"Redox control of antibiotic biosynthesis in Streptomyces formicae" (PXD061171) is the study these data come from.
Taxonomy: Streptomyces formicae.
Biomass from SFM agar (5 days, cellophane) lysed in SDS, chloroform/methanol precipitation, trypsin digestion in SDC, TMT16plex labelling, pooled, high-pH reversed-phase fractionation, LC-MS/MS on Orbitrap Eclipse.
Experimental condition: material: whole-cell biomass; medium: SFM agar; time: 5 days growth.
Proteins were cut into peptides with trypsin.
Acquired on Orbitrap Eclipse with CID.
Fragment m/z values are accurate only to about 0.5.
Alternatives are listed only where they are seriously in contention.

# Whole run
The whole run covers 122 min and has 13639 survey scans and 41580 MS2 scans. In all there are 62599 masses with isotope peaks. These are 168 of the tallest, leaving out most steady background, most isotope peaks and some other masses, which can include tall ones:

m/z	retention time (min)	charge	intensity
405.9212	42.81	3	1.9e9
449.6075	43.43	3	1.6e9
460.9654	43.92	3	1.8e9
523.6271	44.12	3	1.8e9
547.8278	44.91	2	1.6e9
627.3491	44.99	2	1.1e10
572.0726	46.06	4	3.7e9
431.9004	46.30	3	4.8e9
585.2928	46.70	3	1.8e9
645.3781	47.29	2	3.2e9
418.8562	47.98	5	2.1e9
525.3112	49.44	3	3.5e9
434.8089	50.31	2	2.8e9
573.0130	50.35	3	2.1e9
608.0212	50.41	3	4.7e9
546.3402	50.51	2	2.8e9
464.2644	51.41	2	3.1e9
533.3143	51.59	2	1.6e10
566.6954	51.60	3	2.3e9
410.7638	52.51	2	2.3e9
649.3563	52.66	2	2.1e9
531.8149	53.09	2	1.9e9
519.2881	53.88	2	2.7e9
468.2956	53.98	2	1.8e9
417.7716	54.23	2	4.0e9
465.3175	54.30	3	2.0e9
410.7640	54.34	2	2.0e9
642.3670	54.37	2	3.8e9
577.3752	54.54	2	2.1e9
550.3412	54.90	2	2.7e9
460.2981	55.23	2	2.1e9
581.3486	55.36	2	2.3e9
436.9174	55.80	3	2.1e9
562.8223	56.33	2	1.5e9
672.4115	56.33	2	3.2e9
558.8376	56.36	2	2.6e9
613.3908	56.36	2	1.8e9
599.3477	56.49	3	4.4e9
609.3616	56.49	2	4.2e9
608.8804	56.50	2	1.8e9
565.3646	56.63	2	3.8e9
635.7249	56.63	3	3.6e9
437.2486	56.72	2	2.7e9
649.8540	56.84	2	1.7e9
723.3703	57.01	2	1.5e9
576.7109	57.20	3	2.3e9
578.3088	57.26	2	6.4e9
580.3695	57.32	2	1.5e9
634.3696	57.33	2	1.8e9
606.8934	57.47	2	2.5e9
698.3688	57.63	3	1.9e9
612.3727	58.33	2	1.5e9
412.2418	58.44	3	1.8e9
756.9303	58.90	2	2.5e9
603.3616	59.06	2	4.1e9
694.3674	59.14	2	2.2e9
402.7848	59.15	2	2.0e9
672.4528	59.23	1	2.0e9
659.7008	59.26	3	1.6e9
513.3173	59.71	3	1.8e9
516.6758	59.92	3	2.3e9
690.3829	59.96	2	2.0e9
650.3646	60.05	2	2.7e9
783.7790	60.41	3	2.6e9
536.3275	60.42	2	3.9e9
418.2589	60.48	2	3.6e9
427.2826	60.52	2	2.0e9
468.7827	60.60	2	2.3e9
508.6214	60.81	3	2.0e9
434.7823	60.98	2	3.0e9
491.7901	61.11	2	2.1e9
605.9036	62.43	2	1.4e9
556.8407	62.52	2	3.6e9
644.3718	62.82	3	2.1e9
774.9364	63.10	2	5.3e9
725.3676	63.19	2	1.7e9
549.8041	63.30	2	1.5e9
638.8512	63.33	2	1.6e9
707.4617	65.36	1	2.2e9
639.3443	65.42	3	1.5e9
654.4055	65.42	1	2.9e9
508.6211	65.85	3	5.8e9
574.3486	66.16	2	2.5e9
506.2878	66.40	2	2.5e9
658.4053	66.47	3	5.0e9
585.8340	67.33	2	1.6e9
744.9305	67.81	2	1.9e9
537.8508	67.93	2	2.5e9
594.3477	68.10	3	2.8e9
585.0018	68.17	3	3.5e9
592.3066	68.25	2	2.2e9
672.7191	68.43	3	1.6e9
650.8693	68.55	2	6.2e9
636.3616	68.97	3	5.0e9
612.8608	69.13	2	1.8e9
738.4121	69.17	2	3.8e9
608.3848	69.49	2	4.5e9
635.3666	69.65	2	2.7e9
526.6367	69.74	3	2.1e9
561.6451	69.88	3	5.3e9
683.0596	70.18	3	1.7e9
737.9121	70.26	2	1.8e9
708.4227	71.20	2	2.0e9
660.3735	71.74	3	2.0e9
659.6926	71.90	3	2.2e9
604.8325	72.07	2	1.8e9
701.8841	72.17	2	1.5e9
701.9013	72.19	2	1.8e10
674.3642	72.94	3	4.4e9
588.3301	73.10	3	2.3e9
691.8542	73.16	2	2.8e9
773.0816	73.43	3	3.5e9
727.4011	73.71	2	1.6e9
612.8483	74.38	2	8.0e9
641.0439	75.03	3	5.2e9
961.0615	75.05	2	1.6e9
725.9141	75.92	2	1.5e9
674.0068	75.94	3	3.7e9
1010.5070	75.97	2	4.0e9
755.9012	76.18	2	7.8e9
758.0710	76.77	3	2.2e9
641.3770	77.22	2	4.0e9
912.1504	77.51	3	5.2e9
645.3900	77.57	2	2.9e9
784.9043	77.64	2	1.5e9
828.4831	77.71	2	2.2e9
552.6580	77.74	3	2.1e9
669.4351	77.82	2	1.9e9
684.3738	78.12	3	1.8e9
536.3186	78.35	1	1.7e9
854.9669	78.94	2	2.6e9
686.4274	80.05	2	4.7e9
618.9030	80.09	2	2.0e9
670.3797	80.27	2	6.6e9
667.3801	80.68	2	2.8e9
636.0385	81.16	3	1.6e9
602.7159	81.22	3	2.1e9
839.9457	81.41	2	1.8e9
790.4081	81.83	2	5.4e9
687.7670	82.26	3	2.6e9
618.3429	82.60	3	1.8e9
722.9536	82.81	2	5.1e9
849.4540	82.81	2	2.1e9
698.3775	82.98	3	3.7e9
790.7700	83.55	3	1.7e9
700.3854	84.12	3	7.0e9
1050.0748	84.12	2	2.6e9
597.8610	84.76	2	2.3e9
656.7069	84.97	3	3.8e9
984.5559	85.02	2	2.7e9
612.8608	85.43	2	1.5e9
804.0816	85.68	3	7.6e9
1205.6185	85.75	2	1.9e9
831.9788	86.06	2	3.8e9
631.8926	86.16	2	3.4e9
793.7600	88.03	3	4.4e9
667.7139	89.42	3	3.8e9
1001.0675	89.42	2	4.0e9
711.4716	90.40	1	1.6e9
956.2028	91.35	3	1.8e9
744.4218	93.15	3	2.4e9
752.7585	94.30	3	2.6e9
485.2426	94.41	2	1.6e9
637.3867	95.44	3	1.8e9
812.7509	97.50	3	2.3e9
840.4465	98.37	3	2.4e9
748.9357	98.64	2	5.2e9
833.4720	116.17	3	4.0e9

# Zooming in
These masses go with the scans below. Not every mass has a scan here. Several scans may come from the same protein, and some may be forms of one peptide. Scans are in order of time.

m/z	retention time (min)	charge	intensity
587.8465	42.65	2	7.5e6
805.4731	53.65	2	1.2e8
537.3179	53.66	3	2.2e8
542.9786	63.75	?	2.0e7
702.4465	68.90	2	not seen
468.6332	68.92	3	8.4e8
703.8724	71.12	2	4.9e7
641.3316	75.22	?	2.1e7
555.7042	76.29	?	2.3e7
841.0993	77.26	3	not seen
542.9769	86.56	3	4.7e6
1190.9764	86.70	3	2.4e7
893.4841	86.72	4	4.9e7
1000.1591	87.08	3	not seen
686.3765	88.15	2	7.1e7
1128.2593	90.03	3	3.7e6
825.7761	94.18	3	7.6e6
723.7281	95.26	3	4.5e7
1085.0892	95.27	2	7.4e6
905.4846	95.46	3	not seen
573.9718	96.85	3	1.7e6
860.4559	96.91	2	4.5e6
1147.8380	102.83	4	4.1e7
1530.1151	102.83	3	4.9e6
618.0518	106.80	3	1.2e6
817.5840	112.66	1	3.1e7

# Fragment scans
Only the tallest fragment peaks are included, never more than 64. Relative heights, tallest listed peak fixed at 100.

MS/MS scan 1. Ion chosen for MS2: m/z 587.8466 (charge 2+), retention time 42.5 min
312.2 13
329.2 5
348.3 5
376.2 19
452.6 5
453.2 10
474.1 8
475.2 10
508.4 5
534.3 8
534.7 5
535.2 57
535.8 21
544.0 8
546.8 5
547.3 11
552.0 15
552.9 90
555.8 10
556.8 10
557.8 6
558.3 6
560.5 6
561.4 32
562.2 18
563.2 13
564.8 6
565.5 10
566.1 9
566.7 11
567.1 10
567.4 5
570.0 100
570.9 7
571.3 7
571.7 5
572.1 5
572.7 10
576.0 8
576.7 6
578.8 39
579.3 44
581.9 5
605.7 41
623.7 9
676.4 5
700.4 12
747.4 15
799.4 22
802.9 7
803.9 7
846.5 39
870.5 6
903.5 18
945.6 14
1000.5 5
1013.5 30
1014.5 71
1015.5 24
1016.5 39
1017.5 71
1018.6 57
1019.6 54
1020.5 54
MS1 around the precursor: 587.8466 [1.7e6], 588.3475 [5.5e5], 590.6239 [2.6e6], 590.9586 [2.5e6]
Assignment: [+304.2071]-AVSNAVGPR (99%)
Matched peaks:
  329.2 y3 +GPR
  700.4 y7
  799.4 y8 +V
  376.2 b1 +[+304.2071]-A
  475.2 b2 +V
  676.4 b4 +SN
  747.4 b5 +A
  846.5 b6 +V
  903.5 b7 +G
  1000.5 b8 +P
  312.2 y3-NH3
  348.3 a1
  534.3 a3
  579.3 precursor-H2O++

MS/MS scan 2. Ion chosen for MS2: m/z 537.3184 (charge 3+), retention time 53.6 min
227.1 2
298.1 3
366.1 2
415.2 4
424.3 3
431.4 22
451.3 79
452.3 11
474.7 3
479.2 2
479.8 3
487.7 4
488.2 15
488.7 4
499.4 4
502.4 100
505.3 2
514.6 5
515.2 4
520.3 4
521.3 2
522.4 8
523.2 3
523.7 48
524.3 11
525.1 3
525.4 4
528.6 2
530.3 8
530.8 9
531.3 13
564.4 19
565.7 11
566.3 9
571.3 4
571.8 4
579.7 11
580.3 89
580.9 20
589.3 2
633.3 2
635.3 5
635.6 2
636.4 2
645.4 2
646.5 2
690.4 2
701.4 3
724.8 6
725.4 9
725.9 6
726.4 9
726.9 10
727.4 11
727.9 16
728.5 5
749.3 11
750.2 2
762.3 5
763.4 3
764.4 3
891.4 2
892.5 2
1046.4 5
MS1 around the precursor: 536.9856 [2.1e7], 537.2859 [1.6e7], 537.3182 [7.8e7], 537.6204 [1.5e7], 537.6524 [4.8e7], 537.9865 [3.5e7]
Assignment: [+304.2071]-SGVNSPEAIK[+304.2071] (99%)
Matched peaks:
  451.3 y1 +K[+304.2071]
  564.4 y2 +I
  635.3 y3 +A
  431.4 y5++ +PE
  749.3 b5
  488.2 b7++ +PE
  1046.4 b8 +A
  523.7 b8++
  580.3 b9++ +I
  530.3 b3-H2O
  520.3 a3
  452.3 y1 M+1
  750.2 b5 M+1

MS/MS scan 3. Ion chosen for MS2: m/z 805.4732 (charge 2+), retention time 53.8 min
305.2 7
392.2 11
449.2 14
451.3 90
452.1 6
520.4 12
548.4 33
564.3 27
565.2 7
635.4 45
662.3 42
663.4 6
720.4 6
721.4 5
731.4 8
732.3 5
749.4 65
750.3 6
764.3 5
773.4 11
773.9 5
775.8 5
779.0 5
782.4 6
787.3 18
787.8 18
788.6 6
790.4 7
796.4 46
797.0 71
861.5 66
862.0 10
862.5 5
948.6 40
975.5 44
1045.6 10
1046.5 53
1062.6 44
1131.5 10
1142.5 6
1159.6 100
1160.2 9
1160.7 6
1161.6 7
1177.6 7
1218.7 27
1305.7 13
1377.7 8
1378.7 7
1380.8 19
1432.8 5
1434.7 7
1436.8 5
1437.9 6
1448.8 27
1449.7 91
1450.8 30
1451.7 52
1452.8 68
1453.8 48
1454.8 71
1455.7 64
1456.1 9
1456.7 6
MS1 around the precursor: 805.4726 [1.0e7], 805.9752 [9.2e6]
Same neutral mass as scan 2, in a different charge state and at about the same time. Shared peaks include that scan's b5, b8, y1, y2 and y3.
Assignment: [+304.2071]-SGVNSPEAIK[+304.2071] (99%)
Matched peaks:
  451.3 y1 +K[+304.2071]
  564.3 y2 +I
  635.4 y3 +A
  764.3 y4 +E
  861.5 y5 +P
  948.6 y6 +S
  1062.6 y7 +N
  1161.6 y8 +V
  1218.7 y9 +G
  392.2 b1 +[+304.2071]-S
  449.2 b2 +G
  548.4 b3 +V
  662.3 b4 +N
  749.4 b5 +S
  975.5 b7 +PE
  1046.5 b8 +A
  1159.6 b9 +I
  1045.6 y7-NH3
  731.4 b5-H2O
  520.4 a3
  1131.5 a9
  796.4 precursor-H2O++
  452.1 y1 M+1
  565.2 y2 M+1
  663.4 b4 M+1
  750.3 b5 M+1

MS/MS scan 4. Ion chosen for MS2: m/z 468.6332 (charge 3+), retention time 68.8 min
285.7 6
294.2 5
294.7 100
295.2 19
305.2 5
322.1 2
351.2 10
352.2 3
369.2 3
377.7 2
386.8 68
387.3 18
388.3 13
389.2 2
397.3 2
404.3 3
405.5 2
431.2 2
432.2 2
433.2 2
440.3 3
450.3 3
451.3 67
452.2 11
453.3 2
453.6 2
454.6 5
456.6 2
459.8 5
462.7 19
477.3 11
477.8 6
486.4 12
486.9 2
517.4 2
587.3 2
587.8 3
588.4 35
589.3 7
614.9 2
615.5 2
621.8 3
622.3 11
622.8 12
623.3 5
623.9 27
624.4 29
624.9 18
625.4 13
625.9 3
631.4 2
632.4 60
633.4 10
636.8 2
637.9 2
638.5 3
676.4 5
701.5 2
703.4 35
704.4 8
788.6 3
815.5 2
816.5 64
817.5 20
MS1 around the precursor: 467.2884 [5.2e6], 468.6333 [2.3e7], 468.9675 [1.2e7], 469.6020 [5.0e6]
Assignment: [+304.2071]-VLDALHK[+304.2071] (99%)
Matched peaks:
  451.3 y1 +K[+304.2071]
  588.4 y2 +H
  294.7 y2++
  701.5 y3 +L
  351.2 y3++
  386.8 y4++ +A
  404.3 b1 +[+304.2071]-V
  632.4 b3 +LD
  703.4 b4 +A
  816.5 b5 +L
  477.3 b6++ +H
  462.7 precursor-H2O+++
  452.2 y1 M+1
  589.3 y2 M+1
  633.4 b3 M+1
  704.4 b4 M+1
  817.5 b5 M+1

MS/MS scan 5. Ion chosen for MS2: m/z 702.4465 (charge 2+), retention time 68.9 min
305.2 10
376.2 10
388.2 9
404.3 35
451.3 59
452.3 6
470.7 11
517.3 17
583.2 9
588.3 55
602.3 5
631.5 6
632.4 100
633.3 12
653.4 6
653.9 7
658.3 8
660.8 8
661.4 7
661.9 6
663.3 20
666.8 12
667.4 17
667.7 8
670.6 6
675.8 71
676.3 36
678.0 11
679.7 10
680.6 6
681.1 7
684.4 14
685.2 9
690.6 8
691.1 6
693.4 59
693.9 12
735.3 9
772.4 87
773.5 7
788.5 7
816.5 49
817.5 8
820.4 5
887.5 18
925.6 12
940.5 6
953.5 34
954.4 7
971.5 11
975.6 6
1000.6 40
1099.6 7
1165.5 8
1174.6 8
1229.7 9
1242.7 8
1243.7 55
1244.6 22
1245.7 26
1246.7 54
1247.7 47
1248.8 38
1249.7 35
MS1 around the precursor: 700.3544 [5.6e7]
Same neutral mass as scan 4, in a different charge state and at about the same time. Recurring here: scan 4's b1, b3, b5, y1 and y2.
Assignment: [+304.2071]-VLDALHK[+304.2071] (95%)
Matched peaks:
  451.3 y1 +K[+304.2071]
  588.3 y2 +H
  772.4 y4 +AL
  887.5 y5 +D
  1000.6 y6 +L
  404.3 b1 +[+304.2071]-V
  517.3 b2 +L
  632.4 b3 +D
  816.5 b5 +AL
  953.5 b6 +H
  684.4 y3-NH3
  376.2 a1
  788.5 a5
  693.4 precursor-H2O++
  452.3 y1 M+1
  633.3 b3 M+1
  773.5 y4 M+1
  817.5 b5 M+1
  954.4 b6 M+1

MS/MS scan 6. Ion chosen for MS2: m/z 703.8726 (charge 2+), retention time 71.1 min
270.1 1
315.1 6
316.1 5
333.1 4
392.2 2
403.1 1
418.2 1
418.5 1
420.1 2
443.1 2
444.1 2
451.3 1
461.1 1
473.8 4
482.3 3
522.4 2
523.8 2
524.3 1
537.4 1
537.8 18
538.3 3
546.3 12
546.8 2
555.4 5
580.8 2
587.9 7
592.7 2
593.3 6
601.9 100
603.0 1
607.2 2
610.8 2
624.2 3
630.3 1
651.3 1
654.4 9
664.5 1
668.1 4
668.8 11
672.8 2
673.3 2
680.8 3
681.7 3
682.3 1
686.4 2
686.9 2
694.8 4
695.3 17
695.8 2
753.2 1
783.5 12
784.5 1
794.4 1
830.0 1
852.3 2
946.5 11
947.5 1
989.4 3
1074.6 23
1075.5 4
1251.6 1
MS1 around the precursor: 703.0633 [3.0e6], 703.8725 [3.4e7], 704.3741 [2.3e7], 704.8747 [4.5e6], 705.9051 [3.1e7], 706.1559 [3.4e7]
Assignment: [+304.2071]-IHVEYQQW (99%)
Matched peaks:
  333.1 y2 +QW
  624.2 y4 +YQ
  989.4 y7 +HVE
  555.4 b2 +[+304.2071]-IH
  654.4 b3 +V
  783.5 b4 +E
  392.2 b4++
  946.5 b5 +Y
  473.8 b5++
  1074.6 b6 +Q
  537.8 b6++
  601.9 b7++ +Q
  315.1 y2-H2O
  443.1 y3-H2O
  694.8 precursor-H2O++
  784.5 b4 M+1
  947.5 b5 M+1
  1075.5 b6 M+1

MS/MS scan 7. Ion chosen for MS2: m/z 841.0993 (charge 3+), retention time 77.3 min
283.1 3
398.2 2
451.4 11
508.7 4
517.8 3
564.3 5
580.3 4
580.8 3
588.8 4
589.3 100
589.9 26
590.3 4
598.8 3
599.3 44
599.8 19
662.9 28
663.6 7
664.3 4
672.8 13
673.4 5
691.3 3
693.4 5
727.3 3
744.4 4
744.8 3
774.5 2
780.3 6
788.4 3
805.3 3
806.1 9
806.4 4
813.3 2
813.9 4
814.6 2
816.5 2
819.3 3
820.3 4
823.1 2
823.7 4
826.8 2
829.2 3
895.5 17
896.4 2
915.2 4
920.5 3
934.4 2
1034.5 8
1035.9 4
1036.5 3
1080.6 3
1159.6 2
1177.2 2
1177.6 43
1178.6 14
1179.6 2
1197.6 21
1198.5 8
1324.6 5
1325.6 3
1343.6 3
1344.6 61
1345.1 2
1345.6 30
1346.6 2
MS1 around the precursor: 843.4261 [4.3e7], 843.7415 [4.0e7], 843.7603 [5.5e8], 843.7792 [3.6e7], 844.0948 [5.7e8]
Assignment: [+304.2071]-WAEQTNYFPGQN[+0.9840]SELK[+304.2071] (98%)
Matched peaks:
  451.4 y1 +K[+304.2071]
  564.3 y2 +L
  693.4 y3 +E
  895.5 y5 +N[+0.9840]S
  1080.6 y7 +GQ
  1177.6 y8 +P
  589.3 y8++
  1324.6 y9 +F
  662.9 y9++
  744.4 y10++ +Y
  691.3 b3 +[+304.2071]-WAE
  819.3 b4 +Q
  920.5 b5 +T
  1034.5 b6 +N
  1197.6 b7 +Y
  599.3 b7++
  1344.6 b8 +F
  672.8 b8++
  813.9 b11++ +PGQ
  1035.9 b15++
  1159.6 y8-H2O
  896.4 y5 M+1
  1178.6 y8 M+1
  1198.5 b7 M+1
  1325.6 y9 M+1

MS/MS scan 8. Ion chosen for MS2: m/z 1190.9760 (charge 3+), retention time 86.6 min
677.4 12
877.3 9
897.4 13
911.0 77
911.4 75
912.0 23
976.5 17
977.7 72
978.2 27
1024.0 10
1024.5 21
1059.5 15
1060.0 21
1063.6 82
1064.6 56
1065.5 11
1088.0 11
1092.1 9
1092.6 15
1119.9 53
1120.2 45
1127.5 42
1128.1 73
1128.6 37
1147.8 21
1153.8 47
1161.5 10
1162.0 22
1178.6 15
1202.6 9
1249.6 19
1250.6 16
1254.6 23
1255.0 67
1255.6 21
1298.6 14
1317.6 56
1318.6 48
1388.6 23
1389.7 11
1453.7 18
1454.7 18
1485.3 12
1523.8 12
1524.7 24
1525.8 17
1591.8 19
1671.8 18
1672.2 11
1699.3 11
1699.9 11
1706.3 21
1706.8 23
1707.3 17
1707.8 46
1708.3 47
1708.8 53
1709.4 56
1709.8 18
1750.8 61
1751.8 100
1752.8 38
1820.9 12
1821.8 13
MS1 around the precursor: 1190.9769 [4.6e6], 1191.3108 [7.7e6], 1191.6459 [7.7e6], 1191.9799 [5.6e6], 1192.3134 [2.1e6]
Assignment: [+42.0106]-ATPTLDK[+304.2071]EDAK[+304.2071]PEAGFADSPYITITLR (99%)
Matched peaks:
  976.5 y8
  1063.6 y9 +S
  1178.6 y10 +D
  1453.7 y13 +GFA
  1524.7 y14 +A
  1750.8 y16 +PE
  1092.6 y17++ +K[+304.2071]
  1128.1 y18++ +A
  977.7 y21+++ +K[+304.2071]ED
  1523.8 y22++ +D
  1119.9 y25+++ +PTL
  1202.6 b8
  1317.6 b9 +D
  1388.6 b10 +A
  1820.9 b11 +K[+304.2071]
  911.0 b11++
  1060.0 b14++ +PEA
  1088.0 b15++ +G
  1162.0 b16++ +F
  1255.0 b18++ +AD
  1298.6 b19++ +S
  1485.3 b22++ +PYI
  1591.8 b24++ +TI
  1699.3 b26++ +TL
  1024.0 b13++ or b23+++
  1249.6 y11 or y20++
  1064.6 y9 M+1
  1318.6 b9 M+1
  1389.7 b10 M+1
  1454.7 y13 M+1
  1525.8 y14 M+1
  1821.8 b11 M+1

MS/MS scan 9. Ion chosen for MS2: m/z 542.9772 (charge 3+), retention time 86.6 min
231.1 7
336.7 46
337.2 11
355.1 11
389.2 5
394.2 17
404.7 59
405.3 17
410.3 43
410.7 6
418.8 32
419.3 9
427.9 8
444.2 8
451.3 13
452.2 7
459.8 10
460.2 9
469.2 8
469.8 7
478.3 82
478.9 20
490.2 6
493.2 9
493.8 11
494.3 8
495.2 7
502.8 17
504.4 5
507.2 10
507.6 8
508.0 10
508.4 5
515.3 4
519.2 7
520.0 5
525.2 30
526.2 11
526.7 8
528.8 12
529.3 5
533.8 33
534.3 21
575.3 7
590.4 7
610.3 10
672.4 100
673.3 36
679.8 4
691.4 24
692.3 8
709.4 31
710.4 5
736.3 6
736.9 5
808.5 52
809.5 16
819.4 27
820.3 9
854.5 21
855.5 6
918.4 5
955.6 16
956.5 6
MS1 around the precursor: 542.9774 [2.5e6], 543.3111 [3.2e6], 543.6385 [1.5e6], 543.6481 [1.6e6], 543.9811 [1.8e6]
Assignment: [+304.2071]-FTGVVFPGETLR (99%)
Matched peaks:
  389.2 y3 +TLR
  575.3 y5 +GE
  672.4 y6 +P
  336.7 y6++
  819.4 y7 +F
  410.3 y7++
  918.4 y8 +V
  459.8 y8++
  610.3 b3 +[+304.2071]-FTG
  709.4 b4 +V
  808.5 b5 +V
  955.6 b6 +F
  478.3 b6++
  526.7 b7++ +P
  528.8 y10-H2O++
  691.4 b4-H2O
  525.2 a2
  673.3 y6 M+1
  692.3 b4-H2O M+1
  710.4 b4 M+1
  809.5 b5 M+1
  820.3 y7 M+1
  956.5 b6 M+1

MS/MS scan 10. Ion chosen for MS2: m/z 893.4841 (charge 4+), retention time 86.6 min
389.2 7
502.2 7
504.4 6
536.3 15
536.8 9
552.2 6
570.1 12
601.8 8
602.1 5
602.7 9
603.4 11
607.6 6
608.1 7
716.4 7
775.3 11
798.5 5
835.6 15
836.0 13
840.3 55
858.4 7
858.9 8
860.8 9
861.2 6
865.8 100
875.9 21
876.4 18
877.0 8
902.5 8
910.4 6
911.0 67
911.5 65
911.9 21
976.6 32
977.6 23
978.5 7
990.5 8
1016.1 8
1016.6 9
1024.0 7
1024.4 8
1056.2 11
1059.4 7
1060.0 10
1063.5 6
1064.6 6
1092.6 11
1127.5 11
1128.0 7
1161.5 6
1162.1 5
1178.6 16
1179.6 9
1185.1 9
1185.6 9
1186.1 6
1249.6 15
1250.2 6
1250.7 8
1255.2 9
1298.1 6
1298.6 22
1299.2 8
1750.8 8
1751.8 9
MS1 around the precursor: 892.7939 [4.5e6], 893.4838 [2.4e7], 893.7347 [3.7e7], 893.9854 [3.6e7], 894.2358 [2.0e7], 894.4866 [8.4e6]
Same neutral mass as scan 8, in a different charge state and at about the same time. The peaks in common include scan 8's b11++, b14++, b19++, y8, y9, y10, y16 and y17++.
Assignment: [+42.0106]-ATPTLDK[+304.2071]EDAK[+304.2071]PEAGFADSPYITITLR (99%)
Matched peaks:
  389.2 y3 +TLR
  502.2 y4 +I
  603.4 y5 +T
  716.4 y6 +I
  976.6 y8 +PY
  1063.5 y9 +S
  1178.6 y10 +D
  1750.8 y16
  875.9 y16++
  1092.6 y17++ +K[+304.2071]
  1185.1 y19++ +DA
  601.8 b8++
  911.0 b11++ +DAK[+304.2071]
  1060.0 b14++ +PEA
  798.5 b17+++ +GFA
  1298.6 b19++ +DS
  865.8 b19+++
  1249.6 y11 or y20++
  977.6 y8 M+1
  1179.6 y10 M+1
  1751.8 y16 M+1

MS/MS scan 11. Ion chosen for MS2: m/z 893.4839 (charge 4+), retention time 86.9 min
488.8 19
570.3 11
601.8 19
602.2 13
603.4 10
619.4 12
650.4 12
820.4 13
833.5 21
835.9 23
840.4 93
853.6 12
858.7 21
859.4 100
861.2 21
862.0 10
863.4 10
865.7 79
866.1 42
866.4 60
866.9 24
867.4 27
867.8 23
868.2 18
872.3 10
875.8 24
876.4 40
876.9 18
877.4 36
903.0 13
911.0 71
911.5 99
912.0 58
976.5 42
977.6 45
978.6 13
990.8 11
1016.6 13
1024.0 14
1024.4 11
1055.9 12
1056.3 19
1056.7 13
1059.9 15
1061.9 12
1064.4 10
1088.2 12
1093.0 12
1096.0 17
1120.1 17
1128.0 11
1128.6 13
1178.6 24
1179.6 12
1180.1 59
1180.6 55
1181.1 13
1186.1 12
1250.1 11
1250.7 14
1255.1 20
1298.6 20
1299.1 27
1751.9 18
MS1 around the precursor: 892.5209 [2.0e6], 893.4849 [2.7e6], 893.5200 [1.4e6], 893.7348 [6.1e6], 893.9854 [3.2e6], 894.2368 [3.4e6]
The same neutral mass as scan 8, in a different charge state and at about the same time. The peaks in common include that scan's b14++, b15++, b18++, b19++, y8, y10, y18++ and y21+++.
Assignment: [+42.0106]-ATPTLDK[+304.2071]EDAK[+304.2071]PEAGFADSPYITITLR (99%)
Matched peaks:
  976.5 y8
  488.8 y8++
  1178.6 y10 +DS
  876.4 y16++
  1128.0 y18++ +AK[+304.2071]
  1250.1 y20++ +ED
  833.5 y20+++
  977.6 y21+++ +K[+304.2071]
  601.8 b8++
  911.5 b11++ +DAK[+304.2071]
  1024.4 b13++ +PE
  1059.9 b14++ +A
  1088.2 b15++ +G
  1255.1 b18++ +FAD
  1298.6 b19++ +S
  866.1 b19+++
  1061.9 b24+++
  1179.6 y10 M+1

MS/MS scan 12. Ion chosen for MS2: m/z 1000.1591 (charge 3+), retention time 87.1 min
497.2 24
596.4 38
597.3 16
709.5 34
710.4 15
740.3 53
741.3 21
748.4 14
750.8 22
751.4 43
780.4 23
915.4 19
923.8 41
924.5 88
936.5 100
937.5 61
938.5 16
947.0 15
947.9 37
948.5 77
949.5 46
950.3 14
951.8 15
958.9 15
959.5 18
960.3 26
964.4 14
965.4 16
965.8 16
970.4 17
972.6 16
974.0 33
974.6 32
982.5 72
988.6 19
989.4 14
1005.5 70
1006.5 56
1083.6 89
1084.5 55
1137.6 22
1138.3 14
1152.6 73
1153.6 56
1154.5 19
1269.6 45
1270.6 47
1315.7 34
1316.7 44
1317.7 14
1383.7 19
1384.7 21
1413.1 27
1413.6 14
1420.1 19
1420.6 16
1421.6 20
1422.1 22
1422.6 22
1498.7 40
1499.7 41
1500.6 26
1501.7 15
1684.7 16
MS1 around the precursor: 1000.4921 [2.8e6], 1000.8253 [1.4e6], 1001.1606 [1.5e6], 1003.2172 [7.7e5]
Assignment: [+304.2071]-TSSC[+57.0215]PVFWNDGQYFGPAAIVNAHR (99%)
Matched peaks:
  497.2 y4
  596.4 y5 +V
  709.5 y6 +I
  780.4 y7 +A
  948.5 y9 +PA
  1005.5 y10 +G
  1152.6 y11 +F
  1315.7 y12 +Y
  750.8 y14++ +GQ
  958.9 y17++ +WND
  740.3 b4
  936.5 b6 +PV
  1083.6 b7 +F
  1269.6 b8 +W
  1383.7 b9 +N
  1498.7 b10 +D
  923.8 b13++ +GQY
  1413.1 b23++
  597.3 y5 M+1
  710.4 y6 M+1
  741.3 b4 M+1
  937.5 b6 M+1
  949.5 y9 M+1
  1006.5 y10 M+1
  1084.5 b7 M+1
  1153.6 y11 M+1
  1384.7 b9 M+1
  1499.7 b10 M+1

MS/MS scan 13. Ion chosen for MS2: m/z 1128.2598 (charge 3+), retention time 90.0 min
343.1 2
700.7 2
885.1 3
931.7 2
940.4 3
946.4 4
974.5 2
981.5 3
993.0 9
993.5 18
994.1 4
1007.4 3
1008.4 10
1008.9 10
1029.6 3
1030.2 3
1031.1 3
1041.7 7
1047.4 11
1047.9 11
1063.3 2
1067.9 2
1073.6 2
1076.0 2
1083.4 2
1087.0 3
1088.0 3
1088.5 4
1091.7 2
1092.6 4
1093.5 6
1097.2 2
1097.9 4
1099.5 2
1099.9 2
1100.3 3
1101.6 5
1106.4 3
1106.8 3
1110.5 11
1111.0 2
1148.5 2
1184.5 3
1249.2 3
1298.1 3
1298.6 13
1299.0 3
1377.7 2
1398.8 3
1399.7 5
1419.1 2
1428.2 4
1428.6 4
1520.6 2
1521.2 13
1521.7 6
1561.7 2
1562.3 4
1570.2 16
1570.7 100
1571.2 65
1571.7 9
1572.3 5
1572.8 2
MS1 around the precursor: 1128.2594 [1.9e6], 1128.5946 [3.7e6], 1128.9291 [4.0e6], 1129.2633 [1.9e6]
Assignment: [+304.2071]-K[+304.2071]FTTAIEGGEDQVPDVAEVGTTWVPQ (85%)
Matched peaks:
  343.1 y3 +VPQ
  1398.8 y13
  1399.7 b7
  993.5 b13++
  1041.7 b14++ +P
  1298.6 b19++
  1521.2 b23++
  1570.7 b24++ +V

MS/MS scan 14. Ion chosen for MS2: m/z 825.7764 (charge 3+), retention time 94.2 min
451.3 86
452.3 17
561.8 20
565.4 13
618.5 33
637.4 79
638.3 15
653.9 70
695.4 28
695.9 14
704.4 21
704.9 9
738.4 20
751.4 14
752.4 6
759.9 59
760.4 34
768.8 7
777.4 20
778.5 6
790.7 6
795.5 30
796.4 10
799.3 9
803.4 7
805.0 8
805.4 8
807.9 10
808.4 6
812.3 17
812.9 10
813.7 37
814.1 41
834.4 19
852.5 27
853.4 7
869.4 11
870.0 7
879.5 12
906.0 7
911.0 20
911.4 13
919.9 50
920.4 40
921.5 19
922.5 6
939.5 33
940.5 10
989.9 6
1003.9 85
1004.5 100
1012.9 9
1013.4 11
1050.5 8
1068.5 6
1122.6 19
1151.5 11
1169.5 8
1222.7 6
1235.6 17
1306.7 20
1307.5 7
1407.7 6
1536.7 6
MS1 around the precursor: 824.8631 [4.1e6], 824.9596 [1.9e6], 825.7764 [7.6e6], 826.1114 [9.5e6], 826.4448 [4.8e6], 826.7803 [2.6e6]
Assignment: [+304.2071]-FIWGAGGELATESGGTWK[+304.2071] (99%)
Matched peaks:
  451.3 y1 +K[+304.2071]
  637.4 y2 +W
  738.4 y3 +T
  795.5 y4 +G
  852.5 y5 +G
  939.5 y6 +S
  1068.5 y7 +E
  1169.5 y8 +T
  799.3 y13++
  565.4 b2 +[+304.2071]-FI
  751.4 b3 +W
  808.4 b4 +G
  879.5 b5 +A
  1122.6 b8 +GGE
  561.8 b8++
  1235.6 b9 +L
  618.5 b9++
  1306.7 b10 +A
  653.9 b10++
  1407.7 b11 +T
  704.4 b11++
  1536.7 b12 +E
  768.8 b12++
  812.3 b13++ +S
  869.4 b15++ +GG
  919.9 b16++ +T
  1013.4 b17++ +W
  777.4 y4-H2O
  1050.5 y7-H2O
  1151.5 y8-H2O
  1222.7 y9-H2O
  695.4 b11-H2O++
  759.9 b12-H2O++
  803.4 b13-H2O++
  911.0 b16-H2O++
  834.4 y14++ or y5-H2O
  638.3 y2 M+1
  752.4 b3 M+1
  778.5 y4-H2O M+1
  796.4 y4 M+1
  853.4 y5 M+1
  940.5 y6 M+1
  1307.5 b10 M+1

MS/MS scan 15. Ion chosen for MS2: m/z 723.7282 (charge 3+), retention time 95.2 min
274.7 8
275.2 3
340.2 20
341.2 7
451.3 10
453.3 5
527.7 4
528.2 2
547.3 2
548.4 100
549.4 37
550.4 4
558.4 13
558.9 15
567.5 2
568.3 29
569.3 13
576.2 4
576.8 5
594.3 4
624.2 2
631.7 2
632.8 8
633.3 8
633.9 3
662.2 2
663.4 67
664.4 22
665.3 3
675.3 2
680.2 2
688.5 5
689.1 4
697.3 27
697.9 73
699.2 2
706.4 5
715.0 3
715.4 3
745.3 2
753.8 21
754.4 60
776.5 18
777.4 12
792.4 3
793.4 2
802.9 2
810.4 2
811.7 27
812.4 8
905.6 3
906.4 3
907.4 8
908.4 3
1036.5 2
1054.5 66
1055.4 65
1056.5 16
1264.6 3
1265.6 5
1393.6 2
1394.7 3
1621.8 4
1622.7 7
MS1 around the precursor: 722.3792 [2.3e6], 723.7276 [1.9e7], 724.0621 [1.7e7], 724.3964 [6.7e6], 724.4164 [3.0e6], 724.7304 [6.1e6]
Assignment: [+304.2071]-ATWEDFPLEIDPK[+304.2071] (99%)
Matched peaks:
  451.3 y1 +K[+304.2071]
  548.4 y2 +P
  274.7 y2++
  663.4 y3 +D
  776.5 y4 +I
  905.6 y5 +E
  453.3 y5++
  558.4 y7++ +PL
  792.4 b4
  907.4 b5 +D
  1054.5 b6 +F
  527.7 b6++
  576.2 b7++ +P
  1264.6 b8 +L
  633.3 b8++
  1393.6 b9 +E
  697.3 b9++
  1621.8 b11 +ID
  811.7 b11++
  1036.5 b6-H2O
  567.5 b7-H2O++
  688.5 b9-H2O++
  753.8 y10++ or b10++
  549.4 y2 M+1
  664.4 y3 M+1
  908.4 b5 M+1

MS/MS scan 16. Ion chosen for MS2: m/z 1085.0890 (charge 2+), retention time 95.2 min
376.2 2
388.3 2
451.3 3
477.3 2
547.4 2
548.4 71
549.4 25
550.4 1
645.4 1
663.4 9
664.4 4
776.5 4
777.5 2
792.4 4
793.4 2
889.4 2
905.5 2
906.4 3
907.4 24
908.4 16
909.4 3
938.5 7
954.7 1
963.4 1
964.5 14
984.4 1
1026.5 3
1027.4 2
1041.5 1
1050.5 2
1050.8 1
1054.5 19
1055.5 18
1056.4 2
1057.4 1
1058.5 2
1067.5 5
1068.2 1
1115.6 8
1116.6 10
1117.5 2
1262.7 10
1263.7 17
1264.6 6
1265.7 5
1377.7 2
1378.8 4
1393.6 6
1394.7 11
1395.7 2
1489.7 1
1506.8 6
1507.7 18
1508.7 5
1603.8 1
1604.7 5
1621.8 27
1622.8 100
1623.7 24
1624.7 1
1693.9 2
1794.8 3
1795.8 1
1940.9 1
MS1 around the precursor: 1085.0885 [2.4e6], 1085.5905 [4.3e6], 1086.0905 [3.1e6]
Same neutral mass as scan 15, at another charge and at about the same time. The peaks in common include that scan's b6, b8, b9, b11, y1, y2, y4 and y5.
Assignment: [+304.2071]-ATWEDFPLEIDPK[+304.2071] (99%)
Matched peaks:
  451.3 y1 +K[+304.2071]
  548.4 y2 +P
  776.5 y4 +ID
  905.5 y5 +E
  1115.6 y7 +PL
  1262.7 y8 +F
  376.2 b1 +[+304.2071]-A
  477.3 b2 +T
  792.4 b4 +WE
  907.4 b5 +D
  1054.5 b6 +F
  1264.6 b8 +PL
  1393.6 b9 +E
  1621.8 b11 +ID
  889.4 b5-H2O
  1603.8 b11-H2O
  1604.7 b11-NH3
  1026.5 a6
  663.4 y3 or b3
  549.4 y2 M+1
  777.5 y4 M+1
  793.4 b4 M+1
  908.4 b5 M+1
  1265.7 b8 M+1

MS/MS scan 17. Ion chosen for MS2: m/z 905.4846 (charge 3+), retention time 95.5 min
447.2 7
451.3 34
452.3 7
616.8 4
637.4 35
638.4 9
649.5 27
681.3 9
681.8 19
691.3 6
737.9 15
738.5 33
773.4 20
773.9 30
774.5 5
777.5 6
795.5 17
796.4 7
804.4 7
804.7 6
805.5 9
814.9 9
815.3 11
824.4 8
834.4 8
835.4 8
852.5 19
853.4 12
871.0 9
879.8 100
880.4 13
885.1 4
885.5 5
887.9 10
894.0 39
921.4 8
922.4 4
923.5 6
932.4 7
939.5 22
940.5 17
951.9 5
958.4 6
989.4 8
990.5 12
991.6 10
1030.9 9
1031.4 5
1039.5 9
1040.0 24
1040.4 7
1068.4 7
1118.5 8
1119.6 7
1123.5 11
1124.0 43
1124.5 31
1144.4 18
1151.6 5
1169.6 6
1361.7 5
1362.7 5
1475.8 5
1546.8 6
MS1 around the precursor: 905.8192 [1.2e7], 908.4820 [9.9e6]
Relative to scan 14, the neutral mass is about 239.12 Da heavier. Recurring here: that scan's y1, y2, y3, y4, y5, y6, y7 and y8. Shifted by that mass, divided by the ion's charge: scan 14's b2 to 804.4 (b5 here), b3 to 990.5 (b6 here), b5 to 1118.5 (b8 here), b8 to 1361.7 (b11 here), b8++ to 681.8 (b11++ here).
Assignment: [+304.2071]-AAPFIWGAGGELATESGGTWK[+304.2071] (99%)
Matched peaks:
  451.3 y1 +K[+304.2071]
  637.4 y2 +W
  738.5 y3 +T
  795.5 y4 +G
  852.5 y5 +G
  939.5 y6 +S
  1068.4 y7 +E
  1169.6 y8 +T
  834.4 y14++
  447.2 b2 +[+304.2071]-AA
  691.3 b4 +PF
  804.4 b5 +I
  990.5 b6 +W
  1118.5 b8 +GA
  616.8 b10++ +GG
  1361.7 b11 +E
  681.8 b11++
  737.9 b12++ +L
  773.4 b13++ +A
  824.4 b14++ +T
  1040.0 b19++
  777.5 y4-H2O
  1151.6 y8-H2O
  814.9 b14-H2O++
  879.8 b15-H2O++
  1123.5 b20-H2O++
  452.3 y1 M+1
  638.4 y2 M+1
  796.4 y4 M+1
  853.4 y5 M+1
  940.5 y6 M+1
  1119.6 b8 M+1

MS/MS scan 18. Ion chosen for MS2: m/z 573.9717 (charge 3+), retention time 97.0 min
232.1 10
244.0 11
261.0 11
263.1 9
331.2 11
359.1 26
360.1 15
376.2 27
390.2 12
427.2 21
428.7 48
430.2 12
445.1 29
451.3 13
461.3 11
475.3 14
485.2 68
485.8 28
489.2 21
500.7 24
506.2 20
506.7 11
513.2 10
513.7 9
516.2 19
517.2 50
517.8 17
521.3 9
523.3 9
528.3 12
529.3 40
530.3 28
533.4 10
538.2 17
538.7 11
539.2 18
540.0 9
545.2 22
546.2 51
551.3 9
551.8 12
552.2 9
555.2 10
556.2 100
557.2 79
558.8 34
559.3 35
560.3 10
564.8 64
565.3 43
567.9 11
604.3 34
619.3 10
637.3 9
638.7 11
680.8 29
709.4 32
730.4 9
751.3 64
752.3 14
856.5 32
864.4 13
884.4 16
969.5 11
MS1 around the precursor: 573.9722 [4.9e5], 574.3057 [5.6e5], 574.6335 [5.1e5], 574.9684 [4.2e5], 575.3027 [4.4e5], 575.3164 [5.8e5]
Assignment: [+304.2071]-AFSVFLFDEQGR (99%)
Matched peaks:
  232.1 y2 +GR
  360.1 y3 +Q
  489.2 y4 +E
  604.3 y5 +D
  751.3 y6 +F
  864.4 y7 +L
  506.2 y8++ +F
  556.2 y9++ +V
  523.3 b2 +[+304.2071]-AF
  709.4 b4 +SV
  856.5 b5 +F
  969.5 b6 +L
  485.2 b6++
  559.3 b7++ +F
  680.8 b9++ +DE
  376.2 y6++ or b1
  752.3 y6 M+1

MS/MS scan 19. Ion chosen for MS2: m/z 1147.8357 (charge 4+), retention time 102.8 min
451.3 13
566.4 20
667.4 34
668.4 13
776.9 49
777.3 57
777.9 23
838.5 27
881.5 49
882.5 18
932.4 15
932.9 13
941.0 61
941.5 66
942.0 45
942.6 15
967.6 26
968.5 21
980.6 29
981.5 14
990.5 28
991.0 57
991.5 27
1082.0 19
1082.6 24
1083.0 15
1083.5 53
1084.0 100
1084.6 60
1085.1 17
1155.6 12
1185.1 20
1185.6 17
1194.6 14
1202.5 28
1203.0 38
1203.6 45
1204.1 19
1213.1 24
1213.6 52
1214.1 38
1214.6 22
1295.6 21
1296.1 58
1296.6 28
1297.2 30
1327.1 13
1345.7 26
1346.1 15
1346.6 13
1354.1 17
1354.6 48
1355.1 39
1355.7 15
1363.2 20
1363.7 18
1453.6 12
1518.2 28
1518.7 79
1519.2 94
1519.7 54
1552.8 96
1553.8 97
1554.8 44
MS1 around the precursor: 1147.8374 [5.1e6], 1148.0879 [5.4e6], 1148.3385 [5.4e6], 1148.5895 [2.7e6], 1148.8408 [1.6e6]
Assignment: [+304.2071]-FTTAIEGGEDQVPDVAEVGTTWVPQFAETGGLVDVTDK[+304.2071] picked at isotope +1 (80%)
Matched peaks:
  451.3 y1 +K[+304.2071]
  566.4 y2 +D
  667.4 y3 +T
  881.5 y5 +DV
  980.6 y6 +V
  990.5 y16++
  1185.1 y19++ +TTW
  1213.6 y20++ +G
  1327.1 y22++ +EV
  1363.2 y23++ +A
  1518.7 y26++ +PDV
  838.5 b5
  967.6 b6 +E
  1453.6 b11
  1552.8 b12 +V
  1354.6 b23++
  668.4 y3 M+1
  882.5 y5 M+1
  968.5 b6 M+1
  981.5 y6 M+1
  1553.8 b12 M+1

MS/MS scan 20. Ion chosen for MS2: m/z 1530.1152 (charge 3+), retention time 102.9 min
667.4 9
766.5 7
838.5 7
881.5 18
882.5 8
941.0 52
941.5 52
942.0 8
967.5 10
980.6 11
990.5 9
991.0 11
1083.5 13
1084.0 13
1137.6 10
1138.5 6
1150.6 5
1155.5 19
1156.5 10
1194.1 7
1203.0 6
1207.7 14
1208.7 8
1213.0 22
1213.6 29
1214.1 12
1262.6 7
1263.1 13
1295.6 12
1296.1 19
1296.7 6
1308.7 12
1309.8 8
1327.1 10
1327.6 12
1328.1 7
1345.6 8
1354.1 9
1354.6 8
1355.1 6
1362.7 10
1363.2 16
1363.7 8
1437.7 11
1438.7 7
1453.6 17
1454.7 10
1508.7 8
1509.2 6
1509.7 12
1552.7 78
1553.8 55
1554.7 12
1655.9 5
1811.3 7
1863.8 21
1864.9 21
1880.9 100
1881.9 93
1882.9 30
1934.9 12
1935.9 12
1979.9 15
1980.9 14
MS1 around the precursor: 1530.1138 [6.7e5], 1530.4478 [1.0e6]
Assignment: [+304.2071]-FTTAIEGGEDQVPDVAEVGTTWVPQFAETGGLVDVTDK[+304.2071] picked at isotope +1 (95%)
Matched peaks:
  667.4 y3 +TDK[+304.2071]
  766.5 y4 +V
  881.5 y5 +D
  980.6 y6 +V
  1150.6 y8 +GL
  1207.7 y9 +G
  1308.7 y10 +T
  1437.7 y11 +E
  1508.7 y12 +A
  1655.9 y13 +F
  1880.9 y15 +PQ
  941.0 y15++
  1979.9 y16 +V
  991.0 y16++
  1083.5 y17++ +W
  1213.6 y20++ +GTT
  1263.1 y21++ +V
  1327.6 y22++ +E
  1363.2 y23++ +A
  1811.3 y32++
  838.5 b5
  967.5 b6 +E
  1453.6 b11
  1552.7 b12 +V
  1863.8 b15 +PDV
  1934.9 b16 +A
  1354.1 b23++
  1509.2 y26-H2O++
  1295.6 b22-H2O++
  882.5 y5 M+1
  1208.7 y9 M+1
  1309.8 y10 M+1
  1438.7 y11 M+1
  1454.7 b11 M+1
  1553.8 b12 M+1
  1864.9 b15 M+1
  1881.9 y15 M+1
  1935.9 b16 M+1
  1980.9 y16 M+1

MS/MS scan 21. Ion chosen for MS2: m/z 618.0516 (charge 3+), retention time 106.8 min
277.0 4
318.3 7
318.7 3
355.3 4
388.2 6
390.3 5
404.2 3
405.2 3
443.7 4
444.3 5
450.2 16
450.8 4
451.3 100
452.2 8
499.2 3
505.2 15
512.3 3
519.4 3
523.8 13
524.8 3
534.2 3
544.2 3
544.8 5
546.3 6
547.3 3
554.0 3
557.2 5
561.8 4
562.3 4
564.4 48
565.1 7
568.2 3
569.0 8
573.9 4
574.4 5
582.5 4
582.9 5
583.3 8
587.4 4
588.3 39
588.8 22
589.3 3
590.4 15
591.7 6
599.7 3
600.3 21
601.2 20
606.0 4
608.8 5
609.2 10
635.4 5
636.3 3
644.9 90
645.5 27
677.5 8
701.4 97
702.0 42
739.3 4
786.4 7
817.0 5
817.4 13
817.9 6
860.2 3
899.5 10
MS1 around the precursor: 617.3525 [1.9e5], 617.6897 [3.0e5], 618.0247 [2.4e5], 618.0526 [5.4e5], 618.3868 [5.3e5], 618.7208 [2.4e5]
Assignment: [+304.2071]-GLDPVIFELIK[+304.2071] (99%)
Matched peaks:
  451.3 y1 +K[+304.2071]
  564.4 y2 +I
  677.5 y3 +L
  583.3 y7++
  590.4 b3 +[+304.2071]-GLD
  786.4 b5 +PV
  899.5 b6 +I
  450.2 b6++
  523.8 b7++ +F
  588.3 b8++ +E
  644.9 b9++ +L
  701.4 b10++ +I
  546.3 y2-H2O
  562.3 a3
  452.2 y1 M+1

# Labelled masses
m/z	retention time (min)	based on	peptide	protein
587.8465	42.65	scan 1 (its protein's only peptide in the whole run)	[+304.2071]-AVSNAVGPR	mqnB (rests on one peptide)
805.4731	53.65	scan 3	[+304.2071]-SGVNSPEAIK[+304.2071]	Sugar ABC transporter, sugar-binding protein (A0A291Q6B2)
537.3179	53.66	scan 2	[+304.2071]-SGVNSPEAIK[+304.2071]	Sugar ABC transporter, sugar-binding protein (A0A291Q6B2)
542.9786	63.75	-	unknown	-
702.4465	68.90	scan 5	[+304.2071]-VLDALHK[+304.2071]	Fumarate reductase iron-sulfur subunit (A0A291QEN2)
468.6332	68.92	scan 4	[+304.2071]-VLDALHK[+304.2071]	Fumarate reductase iron-sulfur subunit (A0A291QEN2)
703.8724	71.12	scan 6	[+304.2071]-IHVEYQQW	Sugar ABC transporter, sugar-binding protein (A0A291Q6B2)
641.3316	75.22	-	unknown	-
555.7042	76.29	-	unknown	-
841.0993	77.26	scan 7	[+304.2071]-WAEQTNYFPGQN[+0.9840]SELK[+304.2071]	Sugar ABC transporter, sugar-binding protein (A0A291Q6B2)
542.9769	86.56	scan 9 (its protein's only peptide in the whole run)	[+304.2071]-FTGVVFPGETLR	Putative (R)-specific enoyl-CoA hydratase (A0A291Q7H6) (rests on one peptide)
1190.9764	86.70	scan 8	[+42.0106]-ATPTLDK[+304.2071]EDAK[+304.2071]PEAGFADSPYITITLR	Fumarate reductase iron-sulfur subunit (A0A291QEN2)
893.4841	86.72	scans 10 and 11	[+42.0106]-ATPTLDK[+304.2071]EDAK[+304.2071]PEAGFADSPYITITLR	Fumarate reductase iron-sulfur subunit (A0A291QEN2)
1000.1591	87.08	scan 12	[+304.2071]-TSSC[+57.0215]PVFWNDGQYFGPAAIVNAHR	Fumarate reductase iron-sulfur subunit (A0A291QEN2)
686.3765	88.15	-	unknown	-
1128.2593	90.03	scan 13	[+304.2071]-K[+304.2071]FTTAIEGGEDQVPDVAEVGTTWVPQ	Sugar ABC transporter, sugar-binding protein (A0A291Q6B2)
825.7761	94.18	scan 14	[+304.2071]-FIWGAGGELATESGGTWK[+304.2071]	Sugar ABC transporter, sugar-binding protein (A0A291Q6B2)
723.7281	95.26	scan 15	[+304.2071]-ATWEDFPLEIDPK[+304.2071]	Fumarate reductase iron-sulfur subunit (A0A291QEN2)
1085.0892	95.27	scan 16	[+304.2071]-ATWEDFPLEIDPK[+304.2071]	Fumarate reductase iron-sulfur subunit (A0A291QEN2)
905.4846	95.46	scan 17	[+304.2071]-AAPFIWGAGGELATESGGTWK[+304.2071]	Sugar ABC transporter, sugar-binding protein (A0A291Q6B2)
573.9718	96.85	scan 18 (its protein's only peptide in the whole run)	[+304.2071]-AFSVFLFDEQGR	idi (rests on one peptide)
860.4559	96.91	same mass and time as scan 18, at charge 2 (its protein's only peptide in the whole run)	[+304.2071]-AFSVFLFDEQGR	idi (rests on one peptide)
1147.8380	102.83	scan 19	[+304.2071]-FTTAIEGGEDQVPDVAEVGTTWVPQFAETGGLVDVTDK[+304.2071] picked at isotope +1 (uncertain)	Sugar ABC transporter, sugar-binding protein (A0A291Q6B2), if the peptide is right
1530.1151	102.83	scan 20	[+304.2071]-FTTAIEGGEDQVPDVAEVGTTWVPQFAETGGLVDVTDK[+304.2071] picked at isotope +1	Sugar ABC transporter, sugar-binding protein (A0A291Q6B2)
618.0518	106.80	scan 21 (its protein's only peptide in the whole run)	[+304.2071]-GLDPVIFELIK[+304.2071]	4-carboxymuconolactone decarboxylase domain/alkylhydroperoxidase AhpD family core domain protein (A0A291QET6) (rests on one peptide)
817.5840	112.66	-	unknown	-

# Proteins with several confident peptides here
- Scans 2, 3, 6, 7, 13, 14, 17 and 20: 7 peptides of Sugar ABC transporter, sugar-binding protein (KY5_1999c, A0A291Q6B2). These scans cover residues 72-79, 85-123, 207-237 and 346-361 of its 433 residues. Scan 19 may belong here too.
- Scans 4, 5, 8, 10, 11, 12, 15 and 16: 4 peptides of Fumarate reductase iron-sulfur subunit (KY5_4958c, A0A291QEN2). These scans cover residues 2-28, 40-52, 55-61 and 175-198 of its 256 residues.